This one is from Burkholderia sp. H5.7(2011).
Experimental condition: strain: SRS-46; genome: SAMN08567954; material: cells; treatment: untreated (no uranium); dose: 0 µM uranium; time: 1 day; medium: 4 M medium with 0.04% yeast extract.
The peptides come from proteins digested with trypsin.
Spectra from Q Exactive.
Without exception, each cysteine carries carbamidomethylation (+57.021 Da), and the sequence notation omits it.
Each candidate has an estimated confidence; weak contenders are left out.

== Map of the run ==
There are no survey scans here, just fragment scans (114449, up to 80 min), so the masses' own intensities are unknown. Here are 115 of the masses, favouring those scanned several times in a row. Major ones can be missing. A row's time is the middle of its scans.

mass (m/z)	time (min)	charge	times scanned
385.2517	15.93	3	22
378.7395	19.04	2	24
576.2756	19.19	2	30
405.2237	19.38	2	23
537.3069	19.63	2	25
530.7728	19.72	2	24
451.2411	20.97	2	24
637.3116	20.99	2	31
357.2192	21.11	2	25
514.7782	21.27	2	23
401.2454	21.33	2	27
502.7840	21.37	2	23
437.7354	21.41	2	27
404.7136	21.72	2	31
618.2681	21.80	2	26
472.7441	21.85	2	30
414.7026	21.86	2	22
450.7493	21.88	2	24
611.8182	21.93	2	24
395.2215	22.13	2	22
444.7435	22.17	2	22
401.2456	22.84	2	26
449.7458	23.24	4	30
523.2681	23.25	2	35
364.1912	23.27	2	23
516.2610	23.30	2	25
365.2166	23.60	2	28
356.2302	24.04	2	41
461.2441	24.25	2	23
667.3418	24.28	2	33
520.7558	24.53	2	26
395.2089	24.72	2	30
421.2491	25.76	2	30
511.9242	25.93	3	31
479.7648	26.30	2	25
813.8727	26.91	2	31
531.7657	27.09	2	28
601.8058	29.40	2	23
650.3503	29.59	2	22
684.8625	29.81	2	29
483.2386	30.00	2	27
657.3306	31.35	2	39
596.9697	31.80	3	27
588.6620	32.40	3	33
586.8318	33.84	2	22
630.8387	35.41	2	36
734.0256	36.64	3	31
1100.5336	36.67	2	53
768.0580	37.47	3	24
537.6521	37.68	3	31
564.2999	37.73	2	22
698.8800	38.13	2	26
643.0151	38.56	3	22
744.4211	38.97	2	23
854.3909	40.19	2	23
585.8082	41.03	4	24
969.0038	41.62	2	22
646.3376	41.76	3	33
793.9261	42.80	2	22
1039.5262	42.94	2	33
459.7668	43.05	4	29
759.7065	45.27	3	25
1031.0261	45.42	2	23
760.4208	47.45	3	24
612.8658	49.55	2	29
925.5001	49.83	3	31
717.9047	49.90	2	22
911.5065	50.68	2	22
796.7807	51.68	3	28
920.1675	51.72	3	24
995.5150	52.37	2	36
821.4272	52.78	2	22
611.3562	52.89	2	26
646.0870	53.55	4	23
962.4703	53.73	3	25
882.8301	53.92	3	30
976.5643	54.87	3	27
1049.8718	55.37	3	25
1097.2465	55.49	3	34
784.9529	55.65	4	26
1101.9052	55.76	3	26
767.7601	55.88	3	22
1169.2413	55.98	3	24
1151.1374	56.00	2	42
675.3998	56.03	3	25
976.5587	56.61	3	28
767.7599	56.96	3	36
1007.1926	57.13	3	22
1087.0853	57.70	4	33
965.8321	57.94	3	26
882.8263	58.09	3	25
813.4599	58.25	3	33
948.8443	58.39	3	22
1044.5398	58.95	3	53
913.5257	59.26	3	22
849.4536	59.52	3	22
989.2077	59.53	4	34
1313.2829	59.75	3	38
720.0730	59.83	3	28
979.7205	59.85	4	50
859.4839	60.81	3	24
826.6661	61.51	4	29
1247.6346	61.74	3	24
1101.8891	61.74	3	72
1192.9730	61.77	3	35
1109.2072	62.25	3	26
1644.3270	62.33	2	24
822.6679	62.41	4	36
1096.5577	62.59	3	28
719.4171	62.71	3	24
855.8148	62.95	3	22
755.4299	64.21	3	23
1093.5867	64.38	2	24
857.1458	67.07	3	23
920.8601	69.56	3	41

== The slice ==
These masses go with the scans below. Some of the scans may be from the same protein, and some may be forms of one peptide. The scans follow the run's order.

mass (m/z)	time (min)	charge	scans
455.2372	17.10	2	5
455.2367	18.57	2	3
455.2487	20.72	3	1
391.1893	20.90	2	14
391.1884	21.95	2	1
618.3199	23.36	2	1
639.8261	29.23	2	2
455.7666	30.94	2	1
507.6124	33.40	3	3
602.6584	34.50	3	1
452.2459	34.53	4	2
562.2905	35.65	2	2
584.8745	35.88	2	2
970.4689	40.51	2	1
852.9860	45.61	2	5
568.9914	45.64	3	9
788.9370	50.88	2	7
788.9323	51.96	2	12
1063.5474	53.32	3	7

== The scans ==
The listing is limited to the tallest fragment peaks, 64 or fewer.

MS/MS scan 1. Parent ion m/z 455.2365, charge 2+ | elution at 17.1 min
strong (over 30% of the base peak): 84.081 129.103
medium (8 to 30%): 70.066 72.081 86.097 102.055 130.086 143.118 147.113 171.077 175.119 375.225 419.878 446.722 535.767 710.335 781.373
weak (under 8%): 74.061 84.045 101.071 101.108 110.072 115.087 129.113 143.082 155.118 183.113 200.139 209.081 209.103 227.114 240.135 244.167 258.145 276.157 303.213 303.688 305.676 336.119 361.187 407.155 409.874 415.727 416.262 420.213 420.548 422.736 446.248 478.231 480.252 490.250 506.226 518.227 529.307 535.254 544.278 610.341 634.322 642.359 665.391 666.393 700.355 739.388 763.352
Peak labels:
84.081,imm. K-NH3
129.103,y1-H2O
781.373,y7
147.113,y1
710.335,y6
130.086,y1-NH3
446.722,precursor-NH3 2+
72.081,imm. V
102.055,imm. E
375.225,y3
84.045,imm. E-H2O
407.155,int. AGYD
258.145,y2-H2O
276.157,y2
535.254,b5
336.119,int. GYD
634.322,b6
101.108,a1
240.135,b3-NH3
518.227,b5-NH3
490.250,y4
183.113,b2-NH3
763.352,b7
200.139,b2
Candidates, best first:
- KAGYDVEK (0.99)
Source protein: Large ribosomal subunit protein bL9 (rplI, A0A107EAY8, Burkholderia ubonensis)

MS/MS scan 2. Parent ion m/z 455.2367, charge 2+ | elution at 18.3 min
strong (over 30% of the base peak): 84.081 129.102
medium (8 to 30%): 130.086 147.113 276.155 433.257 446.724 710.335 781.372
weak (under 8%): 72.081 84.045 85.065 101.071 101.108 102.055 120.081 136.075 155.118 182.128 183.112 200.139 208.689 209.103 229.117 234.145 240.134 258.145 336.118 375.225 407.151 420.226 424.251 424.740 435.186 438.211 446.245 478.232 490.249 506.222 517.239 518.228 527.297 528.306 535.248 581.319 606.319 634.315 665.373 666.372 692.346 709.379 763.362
The same precursor as scan 1. Shared peaks include that scan's b6, b7, y1, y2, y3, y4, y6 and y7.
Peak labels:
84.081,imm. K-NH3
129.102,y1-H2O
781.372,y7
147.113,y1
710.335,y6
446.724,precursor-NH3 2+
130.086,y1-NH3
276.155,y2
375.225,y3
258.145,y2-H2O
102.055,imm. E
535.248,b5
72.081,imm. V
336.118,int. GYD
634.315,b6
101.108,a1
518.228,b5-NH3
240.134,b3-NH3
183.112,b2-NH3
84.045,imm. E-H2O
490.249,y4
763.362,b7
200.139,b2
435.186,int. GYDV
420.226,b4
182.128,b2-H2O
517.239,b5-H2O
136.075,imm. Y
Candidates, best first:
- KAGYDVEK (0.99)
Source protein: Large ribosomal subunit protein bL9 (rplI, A0A107EAY8, Burkholderia ubonensis)

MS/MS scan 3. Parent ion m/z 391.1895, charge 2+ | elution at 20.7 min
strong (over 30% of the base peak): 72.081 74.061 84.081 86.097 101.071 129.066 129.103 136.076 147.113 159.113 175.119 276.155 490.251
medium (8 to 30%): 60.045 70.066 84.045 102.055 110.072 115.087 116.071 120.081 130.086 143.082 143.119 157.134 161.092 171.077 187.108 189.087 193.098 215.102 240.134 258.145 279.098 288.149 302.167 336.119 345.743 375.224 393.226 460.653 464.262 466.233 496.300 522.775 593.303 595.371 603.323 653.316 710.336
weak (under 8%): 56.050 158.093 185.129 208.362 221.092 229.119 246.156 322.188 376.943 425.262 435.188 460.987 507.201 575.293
Against scan 1, the neutral mass is about 128.09 Da lighter. Shared peaks include scan 1's y1, y2, y3, y4 and y6.
Peak labels:
136.076,imm. Y
72.081,imm. V
84.081,imm. K-NH3
129.066,b2
101.071,a2
490.251,y4
276.155,y2
129.103,y1-H2O
147.113,y1
336.119,int. GYD
258.145,y2-H2O
375.224,y3
710.336,y6
653.316,y5
130.086,y1-NH3
102.055,imm. E
84.045,imm. E-H2O
435.188,int. GYDV
Candidates, best first:
- AGYDVEK (0.98)
Source protein: Large ribosomal subunit protein bL9 (rplI, A0A107EAY8, Burkholderia ubonensis)

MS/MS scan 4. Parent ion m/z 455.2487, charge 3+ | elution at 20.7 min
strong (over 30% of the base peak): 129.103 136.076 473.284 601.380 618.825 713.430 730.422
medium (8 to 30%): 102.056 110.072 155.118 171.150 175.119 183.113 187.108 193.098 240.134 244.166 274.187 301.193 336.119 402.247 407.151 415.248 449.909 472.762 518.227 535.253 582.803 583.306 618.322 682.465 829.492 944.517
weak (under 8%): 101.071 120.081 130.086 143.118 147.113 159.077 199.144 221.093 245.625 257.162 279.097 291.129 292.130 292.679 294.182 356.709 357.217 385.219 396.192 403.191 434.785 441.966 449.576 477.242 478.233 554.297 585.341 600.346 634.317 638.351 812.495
Compared with scan 2, the neutral mass is about 454.27 Da heavier. Shared peaks include scan 2's b5 and b6. Moved by the same mass: that scan's y1 to 601.380 (y5 here), y2 to 730.422 (y6 here), y3 to 829.492 (y7 here), y4 to 944.517 (y8 here).
Peak labels:
473.284,y4
601.380,y5
136.076,imm. Y
730.422,y6
175.119,y1
618.322,y11 2+
583.306,y10 2+ 13C
402.247,y3
336.119,int. GYD
582.803,y10 2+
102.056,imm. E
535.253,b5
240.134,b3-NH3
518.227,b5-NH3
193.098,int. GY-CO
944.517,y8
829.492,y7
301.193,y5 2+
472.762,y8 2+
183.113,b2-NH3
274.187,y2
415.248,y7 2+
357.217,int. VEK
634.317,b6
279.097,int. YD
554.297,y9 2+
356.709,y6-H2O 2+
449.576,precursor-NH3 3+
221.093,int. GY
292.130,int. AGY
101.071,imm. Q
292.679,y5-NH3 2+
385.219,y3-NH3
257.162,b3
Candidates, best first:
- KAGYDVEKAQVR (0.99)
Source protein: Large ribosomal subunit protein bL9 (rplI, A0A107EAY8, Burkholderia ubonensis)

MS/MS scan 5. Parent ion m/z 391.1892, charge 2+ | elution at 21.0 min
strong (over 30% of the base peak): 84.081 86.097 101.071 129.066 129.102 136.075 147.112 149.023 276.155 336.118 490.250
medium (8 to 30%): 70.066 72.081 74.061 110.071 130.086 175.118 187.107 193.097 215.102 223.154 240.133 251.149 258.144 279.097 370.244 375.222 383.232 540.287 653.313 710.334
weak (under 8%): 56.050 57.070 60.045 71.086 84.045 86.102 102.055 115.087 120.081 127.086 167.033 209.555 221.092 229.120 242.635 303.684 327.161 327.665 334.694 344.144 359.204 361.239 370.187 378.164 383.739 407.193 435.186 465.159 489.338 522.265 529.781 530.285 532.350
Same precursor as scan 3 and at about the same time. Shared peaks include scan 3's b2, y1, y2, y3, y4, y5 and y6.
Peak labels:
136.075,imm. Y
129.102,y1-H2O
129.066,b2
147.112,y1
490.250,y4
101.071,a2
276.155,y2
336.118,int. GYD
84.081,imm. K-NH3
72.081,imm. V
710.334,y6
375.222,y3
258.144,y2-H2O
130.086,y1-NH3
653.313,y5
279.097,int. YD
193.097,int. GY-CO
187.107,int. DV-CO
215.102,int. DV
435.186,int. GYDV
344.144,int. DVE
229.120,int. VE
378.164,int. YDV
327.161,y5 2+
221.092,int. GY
84.045,imm. E-H2O
102.055,imm. E
Candidates, best first:
- AGYDVEK (0.98)
Source protein: Large ribosomal subunit protein bL9 (rplI, A0A107EAY8, Burkholderia ubonensis)

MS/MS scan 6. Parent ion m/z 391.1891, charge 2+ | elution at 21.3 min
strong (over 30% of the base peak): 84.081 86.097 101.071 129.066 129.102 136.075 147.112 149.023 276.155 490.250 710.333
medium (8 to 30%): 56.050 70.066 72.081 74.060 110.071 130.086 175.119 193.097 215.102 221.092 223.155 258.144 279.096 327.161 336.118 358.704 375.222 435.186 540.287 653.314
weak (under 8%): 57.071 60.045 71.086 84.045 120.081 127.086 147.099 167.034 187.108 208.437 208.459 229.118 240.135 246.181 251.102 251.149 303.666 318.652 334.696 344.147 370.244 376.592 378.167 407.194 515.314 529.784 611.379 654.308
Same precursor as scan 5 and at about the same time. Recurring here: scan 5's b2, y1, y2, y3, y4, y5, y5 2+ and y6.
Peak labels:
136.075,imm. Y
129.102,y1-H2O
147.112,y1
129.066,b2
490.250,y4
101.071,a2
276.155,y2
710.333,y6
84.081,imm. K-NH3
336.118,int. GYD
72.081,imm. V
258.144,y2-H2O
375.222,y3
653.314,y5
130.086,y1-NH3
279.096,int. YD
193.097,int. GY-CO
215.102,int. DV
327.161,y5 2+
435.186,int. GYDV
221.092,int. GY
187.108,int. DV-CO
229.118,int. VE
378.167,int. YDV
84.045,imm. E-H2O
344.147,int. DVE
251.102,int. YD-CO
Candidates, best first:
- AGYDVEK (0.98)
Source protein: Large ribosomal subunit protein bL9 (rplI, A0A107EAY8, Burkholderia ubonensis)

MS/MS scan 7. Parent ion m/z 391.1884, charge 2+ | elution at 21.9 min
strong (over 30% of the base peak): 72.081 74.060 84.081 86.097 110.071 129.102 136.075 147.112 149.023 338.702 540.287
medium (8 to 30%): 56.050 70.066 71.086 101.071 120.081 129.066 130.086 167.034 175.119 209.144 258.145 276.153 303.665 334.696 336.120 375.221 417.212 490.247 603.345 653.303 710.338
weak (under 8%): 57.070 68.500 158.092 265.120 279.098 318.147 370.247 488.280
Same precursor as scan 6. Recurring here: that scan's b2, y1, y2, y3, y4, y5 and y6.
Peak labels:
129.102,y1-H2O
136.075,imm. Y
84.081,imm. K-NH3
147.112,y1
72.081,imm. V
130.086,y1-NH3
101.071,a2
129.066,b2
490.247,y4
276.153,y2
375.221,y3
336.120,int. GYD
258.145,y2-H2O
710.338,y6
653.303,y5
Candidates, best first:
- AGYDVEK (0.98)
Source protein: Large ribosomal subunit protein bL9 (rplI, A0A107EAY8, Burkholderia ubonensis)

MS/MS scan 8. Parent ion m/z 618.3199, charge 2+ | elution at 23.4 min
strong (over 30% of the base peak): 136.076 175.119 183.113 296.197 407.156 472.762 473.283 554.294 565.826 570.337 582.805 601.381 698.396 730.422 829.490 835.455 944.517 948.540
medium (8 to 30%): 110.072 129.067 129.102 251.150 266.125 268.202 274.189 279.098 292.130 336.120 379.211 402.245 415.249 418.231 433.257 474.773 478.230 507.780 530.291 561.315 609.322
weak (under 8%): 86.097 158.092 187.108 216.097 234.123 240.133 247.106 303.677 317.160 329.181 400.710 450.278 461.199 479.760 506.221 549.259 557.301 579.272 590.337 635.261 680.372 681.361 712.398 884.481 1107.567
Against scan 4, the neutral mass is about 128.10 Da lighter. The peaks in common include scan 4's y5, y6, y7, y7 2+, y8, y8 2+, y9 2+ and y10 2+. Shifted by that mass: scan 4's b3 to 129.067 (b2 here), b5 to 407.156 (b4 here), b6 to 506.221 (b5 here).
Peak labels:
730.422,y6
136.076,imm. Y
601.381,y5
473.283,y4
944.517,y8
829.490,y7
407.156,b4
582.805,y10 2+
472.762,y8 2+
554.294,y9 2+
175.119,y1
279.098,int. YD
336.120,int. GYD
415.249,y7 2+
478.230,a5
402.245,y3
292.130,b3
609.322,precursor-H2O 2+
274.189,y2
129.067,b2
506.221,b5
329.181,int. EKA
158.092,y1-NH3
635.261,b6
Candidates, best first:
- AGYDVEKAQVR (0.99)
Source protein: Large ribosomal subunit protein bL9 (rplI, A0A107EAY8, Burkholderia ubonensis)

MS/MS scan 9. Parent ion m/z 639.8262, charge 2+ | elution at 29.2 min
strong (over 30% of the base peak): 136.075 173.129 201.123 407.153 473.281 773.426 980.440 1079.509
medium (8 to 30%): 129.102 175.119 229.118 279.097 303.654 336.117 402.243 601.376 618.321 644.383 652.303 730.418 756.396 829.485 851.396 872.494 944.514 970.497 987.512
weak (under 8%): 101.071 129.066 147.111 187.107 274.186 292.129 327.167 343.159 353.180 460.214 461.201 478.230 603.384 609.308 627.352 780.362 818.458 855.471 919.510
Compared with scan 8, this peptide measures about 43.01 Da heavier. Recurring here: scan 8's b2, b3, b4, y1, y2, y3 and y4. Moved by the same mass: that scan's y5 to 644.383, y6 to 773.426, y7 to 872.494, y8 to 987.512.
Peak labels:
136.075,imm. Y
773.426,y6
201.123,int. VE-CO
407.153,b4
473.281,y4
756.396,y6-NH3
279.097,int. YD
872.494,y7
970.497,y8-NH3
644.383,y5
987.512,y8
175.119,y1
336.117,int. GYD
229.118,int. VE
402.243,y3
274.186,y2
855.471,y7-NH3
627.352,y5-NH3
292.129,b3
129.066,b2
101.071,a2
Candidates, best first:
- AGYDVEK[Carbamyl]AQVR (0.90)
Source protein: Large ribosomal subunit protein bL9 (rplI, A0A107EAY8, Burkholderia ubonensis)

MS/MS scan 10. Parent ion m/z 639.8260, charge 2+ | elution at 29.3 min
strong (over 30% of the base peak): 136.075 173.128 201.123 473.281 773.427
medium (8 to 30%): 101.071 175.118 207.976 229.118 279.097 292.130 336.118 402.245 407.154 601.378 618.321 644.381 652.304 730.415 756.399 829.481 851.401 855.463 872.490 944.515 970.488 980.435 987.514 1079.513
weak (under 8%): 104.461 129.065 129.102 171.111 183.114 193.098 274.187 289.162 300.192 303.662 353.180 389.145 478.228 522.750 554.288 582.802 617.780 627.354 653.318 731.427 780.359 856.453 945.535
The same precursor as scan 9 and at about the same time. Recurring here: scan 9's y1, y2, y3, y4, y5, y6, y7 and y8.
Peak labels:
136.075,imm. Y
773.427,y6
473.281,y4
201.123,int. VE-CO
756.399,y6-NH3
407.154,b4
644.381,y5
175.118,y1
279.097,int. YD
872.490,y7
336.118,int. GYD
987.514,y8
970.488,y8-NH3
855.463,y7-NH3
402.245,y3
229.118,int. VE
292.130,b3
101.071,a2
627.354,y5-NH3
274.187,y2
129.065,b2
389.145,b4-H2O
Candidates, best first:
- AGYDVEK[Carbamyl]AQVR (0.90)
Source protein: Large ribosomal subunit protein bL9 (rplI, A0A107EAY8, Burkholderia ubonensis)

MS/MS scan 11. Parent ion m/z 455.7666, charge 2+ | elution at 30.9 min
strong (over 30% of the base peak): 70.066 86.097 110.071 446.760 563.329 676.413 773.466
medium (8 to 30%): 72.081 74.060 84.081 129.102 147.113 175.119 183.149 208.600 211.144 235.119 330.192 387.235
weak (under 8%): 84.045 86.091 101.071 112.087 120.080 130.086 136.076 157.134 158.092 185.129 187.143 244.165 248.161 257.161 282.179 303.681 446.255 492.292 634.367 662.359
Peak labels:
110.071,imm. H
446.760,precursor-H2O 2+
773.466,y7
86.097,imm. L/I
563.329,y5
70.066,imm. P
676.413,y6
235.119,b2
183.149,int. PL-CO
175.119,y1
387.235,y7 2+
330.192,b3-H2O
72.081,imm. V
211.144,int. PL
120.080,imm. F
492.292,y4
157.134,int. LA-CO
185.129,int. LA
282.179,int. PLA
257.161,y2-NH3
112.087,imm. R-NH3
158.092,y1-NH3
Candidates, best first:
- HPLAAFVR (0.99)
Source protein: PTS sugar transporter subunit IIA (DPR02_04610, A0AAQ0FJ35, Burkholderia cepacia)

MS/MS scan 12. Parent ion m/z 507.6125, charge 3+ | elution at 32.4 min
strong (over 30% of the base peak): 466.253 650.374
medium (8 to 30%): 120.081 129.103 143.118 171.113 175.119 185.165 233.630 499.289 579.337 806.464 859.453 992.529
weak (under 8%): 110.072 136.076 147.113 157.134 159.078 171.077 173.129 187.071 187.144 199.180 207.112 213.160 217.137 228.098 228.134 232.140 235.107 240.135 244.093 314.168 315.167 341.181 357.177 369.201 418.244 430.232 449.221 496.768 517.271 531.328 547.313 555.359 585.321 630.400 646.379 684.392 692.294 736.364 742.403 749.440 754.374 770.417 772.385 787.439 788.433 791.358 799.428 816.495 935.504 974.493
Peak labels:
466.253,y4
650.374,y6
806.464,y8
992.529,y10
171.113,b2
233.630,y4 2+
143.118,a2
579.337,y5
175.119,y1
369.201,y3
232.140,y2
244.093,int. GEG
228.134,int. GLG
754.374,b9-H2O
159.078,int. TG
935.504,y9
110.072,imm. H
357.177,int. GLGE
772.385,b9
496.768,y10 2+
749.440,y7
341.181,b4-H2O
240.135,b3-H2O
Candidates, best first:
- LGSTGLGEGVAIPHGR (0.99)
Source protein: PTS sugar transporter subunit IIA (DPR02_04610, A0AAQ0FJ35, Burkholderia cepacia)
Likely also present: ADDKFDVVVLDRK, charge 3, m/z 507.28; its peaks: y1 147.113, b2 187.071, y3 418.244, y4 531.328, b6 692.294, b7 791.358

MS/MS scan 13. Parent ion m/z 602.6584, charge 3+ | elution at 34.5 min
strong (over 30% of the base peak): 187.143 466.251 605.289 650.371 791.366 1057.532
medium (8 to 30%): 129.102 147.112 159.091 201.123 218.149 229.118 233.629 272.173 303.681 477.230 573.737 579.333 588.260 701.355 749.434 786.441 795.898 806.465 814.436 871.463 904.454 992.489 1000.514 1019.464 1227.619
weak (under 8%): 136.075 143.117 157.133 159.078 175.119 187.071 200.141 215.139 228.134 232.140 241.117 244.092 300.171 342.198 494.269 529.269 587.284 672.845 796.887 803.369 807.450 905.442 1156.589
Against scan 12, the neutral mass is about 285.14 Da heavier. The peaks in common include that scan's y1, y2, y4, y4 2+, y5, y6, y7 and y8. Shifted by that mass: scan 12's b9 to 1057.532 (b11 here).
Peak labels:
466.251,y4
650.371,y6
1057.532,b11
701.355,b7
806.465,y8
871.463,b9
233.629,y4 2+
579.333,y5
814.436,b8
1227.619,b13
749.434,y7
786.441,a8
1000.514,b10
175.119,y1
244.092,int. GEG
232.140,y2
187.071,int. GE
529.269,b11 2+
228.134,int. GLG
1156.589,b12
159.078,int. TG
Candidates, best first:
- ERLGSTGLGEGVAIPHGR (0.99)
Source protein: PTS sugar transporter subunit IIA (DPR02_04610, A0AAQ0FJ35, Burkholderia cepacia)

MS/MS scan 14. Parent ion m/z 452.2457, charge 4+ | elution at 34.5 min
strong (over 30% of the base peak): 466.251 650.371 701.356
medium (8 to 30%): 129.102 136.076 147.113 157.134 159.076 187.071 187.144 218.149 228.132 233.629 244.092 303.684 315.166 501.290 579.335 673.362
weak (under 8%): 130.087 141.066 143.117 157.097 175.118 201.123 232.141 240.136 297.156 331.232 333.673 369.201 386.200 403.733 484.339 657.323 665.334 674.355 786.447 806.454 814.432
The same neutral mass as scan 13, in a different charge state and at about the same time. Recurring here: scan 13's b8, y1, y2, y4, y4 2+, y5, y6 and y8.
Peak labels:
466.251,y4
701.356,b7
650.371,y6
129.102,int. GV-CO
233.629,y4 2+
228.132,int. GLG
244.092,int. GEG
579.335,y5
187.071,int. GE
673.362,a7
159.076,int. TG
786.447,a8
175.118,y1
814.432,b8
232.141,y2
806.454,y8
403.733,y8 2+
141.066,int. TG-H2O
369.201,y3
157.097,int. GV
Candidates, best first:
- ERLGSTGLGEGVAIPHGR (0.99)
Source protein: PTS sugar transporter subunit IIA (DPR02_04610, A0AAQ0FJ35, Burkholderia cepacia)

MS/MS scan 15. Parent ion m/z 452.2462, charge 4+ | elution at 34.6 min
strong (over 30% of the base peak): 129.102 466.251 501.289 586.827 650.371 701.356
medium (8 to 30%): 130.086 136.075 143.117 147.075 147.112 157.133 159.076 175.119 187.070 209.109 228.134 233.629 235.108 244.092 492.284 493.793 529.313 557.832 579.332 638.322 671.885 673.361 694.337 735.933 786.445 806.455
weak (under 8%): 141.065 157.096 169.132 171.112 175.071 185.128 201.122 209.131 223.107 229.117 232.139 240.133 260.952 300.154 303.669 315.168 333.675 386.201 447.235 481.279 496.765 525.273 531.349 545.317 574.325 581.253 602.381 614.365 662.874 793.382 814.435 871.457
The same precursor as scan 14 and at about the same time. Recurring here: scan 14's b8, y1, y2, y4, y4 2+, y5, y6 and y8.
Peak labels:
466.251,y4
701.356,b7
650.371,y6
228.134,int. GLG
579.332,y5
233.629,y4 2+
175.119,y1
806.455,y8
244.092,int. GEG
673.361,a7
786.445,a8
814.435,b8
300.154,int. LGE
525.273,b5-H2O
496.765,y10 2+
232.139,y2
871.457,b9
Candidates, best first:
- ERLGSTGLGEGVAIPHGR (0.99)
Source protein: PTS sugar transporter subunit IIA (DPR02_04610, A0AAQ0FJ35, Burkholderia cepacia)

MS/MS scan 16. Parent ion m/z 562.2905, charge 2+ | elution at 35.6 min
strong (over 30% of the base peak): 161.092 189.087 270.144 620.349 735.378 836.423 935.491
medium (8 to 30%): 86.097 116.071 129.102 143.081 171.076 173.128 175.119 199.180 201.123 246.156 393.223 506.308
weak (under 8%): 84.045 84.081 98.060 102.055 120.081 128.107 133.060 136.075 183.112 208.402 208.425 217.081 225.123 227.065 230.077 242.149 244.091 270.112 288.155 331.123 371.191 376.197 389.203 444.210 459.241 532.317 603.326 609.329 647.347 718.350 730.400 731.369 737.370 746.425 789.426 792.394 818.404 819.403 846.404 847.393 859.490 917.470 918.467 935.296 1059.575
Peak labels:
836.423,y7
620.349,y5
735.378,y6
935.491,y8
189.087,b2
161.092,a2
270.144,b3-H2O
86.097,imm. L/I
171.076,b2-H2O
393.223,y3
173.128,int. TV-CO
175.119,y1
201.123,int. TV
506.308,y4
246.156,y2
819.403,y7-NH3
331.123,int. TDN
183.112,int. TV-H2O
120.081,imm. F
389.203,b4
918.467,y8-NH3
718.350,y6-NH3
603.326,y5-NH3
376.197,y3-NH3
288.155,b3
217.081,int. TD
459.241,y8-H2O 2+
371.191,b4-H2O
444.210,int. TDNL
230.077,int. DN
Candidates, best first:
- STVTDNLFAR (0.99)
Source protein: PTS sugar transporter subunit IIA (DPR02_04610, A0AAQ0FJ35, Burkholderia cepacia)

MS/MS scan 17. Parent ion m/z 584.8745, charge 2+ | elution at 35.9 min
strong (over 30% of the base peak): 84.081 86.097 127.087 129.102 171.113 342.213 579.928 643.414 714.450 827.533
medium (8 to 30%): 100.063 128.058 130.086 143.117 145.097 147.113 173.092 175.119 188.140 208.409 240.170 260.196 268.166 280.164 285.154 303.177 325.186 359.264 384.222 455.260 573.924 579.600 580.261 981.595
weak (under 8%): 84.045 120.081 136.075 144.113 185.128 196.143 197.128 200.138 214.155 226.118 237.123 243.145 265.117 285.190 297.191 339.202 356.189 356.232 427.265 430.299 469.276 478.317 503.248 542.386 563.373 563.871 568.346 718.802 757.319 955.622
Peak labels: none made
Candidates, best first: unassigned

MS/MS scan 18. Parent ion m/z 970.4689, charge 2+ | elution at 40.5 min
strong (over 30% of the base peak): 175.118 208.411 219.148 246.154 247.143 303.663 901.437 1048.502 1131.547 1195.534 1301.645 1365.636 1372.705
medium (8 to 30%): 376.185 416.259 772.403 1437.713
Peak labels:
1048.502,y9
1195.534,y10
901.437,y8
1301.645,y12-CH4SO
247.143,b2
1365.636,y12
219.148,a2
175.118,y1
1131.547,y10-CH4SO
246.154,y2
416.259,y4
772.403,y7
376.185,b3
Candidates, best first:
- VFEQAGLM[Oxidation]FENQNGIAR (0.99)
Source protein: PTS sugar transporter subunit IIA (DPR02_04610, A0AAQ0FJ35, Burkholderia cepacia)

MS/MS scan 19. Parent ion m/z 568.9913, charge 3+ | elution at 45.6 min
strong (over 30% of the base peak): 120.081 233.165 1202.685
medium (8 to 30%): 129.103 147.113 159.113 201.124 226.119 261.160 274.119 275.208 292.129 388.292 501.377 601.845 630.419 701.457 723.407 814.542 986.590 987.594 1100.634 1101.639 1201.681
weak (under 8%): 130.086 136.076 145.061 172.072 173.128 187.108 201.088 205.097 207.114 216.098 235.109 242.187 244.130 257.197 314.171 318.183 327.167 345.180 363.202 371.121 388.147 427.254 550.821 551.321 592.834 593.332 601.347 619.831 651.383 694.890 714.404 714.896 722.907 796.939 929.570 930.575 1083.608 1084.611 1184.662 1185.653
Peak labels: none made
Candidates, best first: no peptide assigned

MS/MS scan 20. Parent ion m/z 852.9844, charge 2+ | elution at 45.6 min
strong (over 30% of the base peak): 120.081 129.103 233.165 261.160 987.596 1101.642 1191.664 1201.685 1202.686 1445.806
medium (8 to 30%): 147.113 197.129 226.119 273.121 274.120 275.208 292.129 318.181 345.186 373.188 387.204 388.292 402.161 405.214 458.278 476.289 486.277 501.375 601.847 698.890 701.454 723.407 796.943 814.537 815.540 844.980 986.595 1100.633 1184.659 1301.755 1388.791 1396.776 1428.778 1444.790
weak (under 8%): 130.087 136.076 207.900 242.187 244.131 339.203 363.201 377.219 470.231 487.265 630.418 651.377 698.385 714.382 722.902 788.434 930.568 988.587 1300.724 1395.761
Peak labels: none made
Candidates, best first: unassigned

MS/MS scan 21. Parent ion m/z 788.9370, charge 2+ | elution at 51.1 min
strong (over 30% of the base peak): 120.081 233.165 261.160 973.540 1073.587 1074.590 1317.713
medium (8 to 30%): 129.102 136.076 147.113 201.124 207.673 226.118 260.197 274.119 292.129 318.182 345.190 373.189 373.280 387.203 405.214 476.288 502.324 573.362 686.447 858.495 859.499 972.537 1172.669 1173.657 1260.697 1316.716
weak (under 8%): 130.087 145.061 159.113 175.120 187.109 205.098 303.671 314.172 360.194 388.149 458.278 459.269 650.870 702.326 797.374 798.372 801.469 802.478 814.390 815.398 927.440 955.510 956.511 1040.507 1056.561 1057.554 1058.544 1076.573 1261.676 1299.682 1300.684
Peak labels: none made
Candidates, best first: no reliable match

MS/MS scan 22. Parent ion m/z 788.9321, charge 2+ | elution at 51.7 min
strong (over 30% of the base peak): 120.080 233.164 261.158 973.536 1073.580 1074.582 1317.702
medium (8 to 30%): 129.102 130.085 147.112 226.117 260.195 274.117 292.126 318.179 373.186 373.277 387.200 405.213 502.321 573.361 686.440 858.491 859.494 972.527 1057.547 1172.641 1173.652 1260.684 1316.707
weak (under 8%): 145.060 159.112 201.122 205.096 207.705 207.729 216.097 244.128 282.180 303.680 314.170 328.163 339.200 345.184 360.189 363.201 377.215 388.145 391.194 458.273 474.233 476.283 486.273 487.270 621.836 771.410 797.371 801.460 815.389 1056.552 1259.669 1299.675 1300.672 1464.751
Peak labels: none made
Candidates, best first: no confident match

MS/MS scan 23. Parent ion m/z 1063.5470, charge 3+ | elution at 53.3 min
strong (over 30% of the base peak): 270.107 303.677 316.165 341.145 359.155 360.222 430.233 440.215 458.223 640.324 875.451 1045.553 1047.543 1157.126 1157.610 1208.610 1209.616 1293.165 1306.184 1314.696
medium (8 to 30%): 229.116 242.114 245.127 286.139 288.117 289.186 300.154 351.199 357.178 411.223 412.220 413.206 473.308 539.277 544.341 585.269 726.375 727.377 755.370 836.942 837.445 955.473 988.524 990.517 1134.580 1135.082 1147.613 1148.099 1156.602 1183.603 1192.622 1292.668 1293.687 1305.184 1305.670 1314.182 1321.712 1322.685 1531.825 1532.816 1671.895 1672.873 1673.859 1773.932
Peak labels: none made
Candidates, best first: unknown

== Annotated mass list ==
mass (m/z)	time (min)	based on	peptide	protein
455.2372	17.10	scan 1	KAGYDVEK	rplI
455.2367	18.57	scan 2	KAGYDVEK	rplI
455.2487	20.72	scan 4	KAGYDVEKAQVR	rplI
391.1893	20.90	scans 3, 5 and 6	AGYDVEK	rplI
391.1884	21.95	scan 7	AGYDVEK	rplI
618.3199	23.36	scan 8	AGYDVEKAQVR	rplI
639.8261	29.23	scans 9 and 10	AGYDVEK[Carbamyl]AQVR	rplI
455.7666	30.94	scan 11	HPLAAFVR	PTS sugar transporter subunit IIA (A0AAQ0FJ35)
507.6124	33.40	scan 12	LGSTGLGEGVAIPHGR	PTS sugar transporter subunit IIA (A0AAQ0FJ35)
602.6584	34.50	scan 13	ERLGSTGLGEGVAIPHGR	PTS sugar transporter subunit IIA (A0AAQ0FJ35)
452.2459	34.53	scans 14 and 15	ERLGSTGLGEGVAIPHGR	PTS sugar transporter subunit IIA (A0AAQ0FJ35)
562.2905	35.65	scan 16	STVTDNLFAR	PTS sugar transporter subunit IIA (A0AAQ0FJ35)
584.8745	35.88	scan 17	not assigned	-
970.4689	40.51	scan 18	VFEQAGLM[Oxidation]FENQNGIAR	PTS sugar transporter subunit IIA (A0AAQ0FJ35)
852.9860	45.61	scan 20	not assigned	-
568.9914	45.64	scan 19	not assigned	-
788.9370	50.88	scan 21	not assigned	-
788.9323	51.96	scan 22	not assigned	-
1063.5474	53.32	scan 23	not assigned	-

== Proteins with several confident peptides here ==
- Scans 1, 2, 3, 4, 5, 6, 7, 8, 9 and 10: 4 peptides of Large ribosomal subunit protein bL9 (rplI, A0A107EAY8, Burkholderia ubonensis). These scans cover residues 104-115 of its 150 residues.
- Scans 11, 12, 13, 14, 15, 16 and 18: 5 peptides of PTS sugar transporter subunit IIA (DPR02_04610, A0AAQ0FJ35, Burkholderia cepacia). These scans cover residues 53-97 and 103-110 of its 179 residues.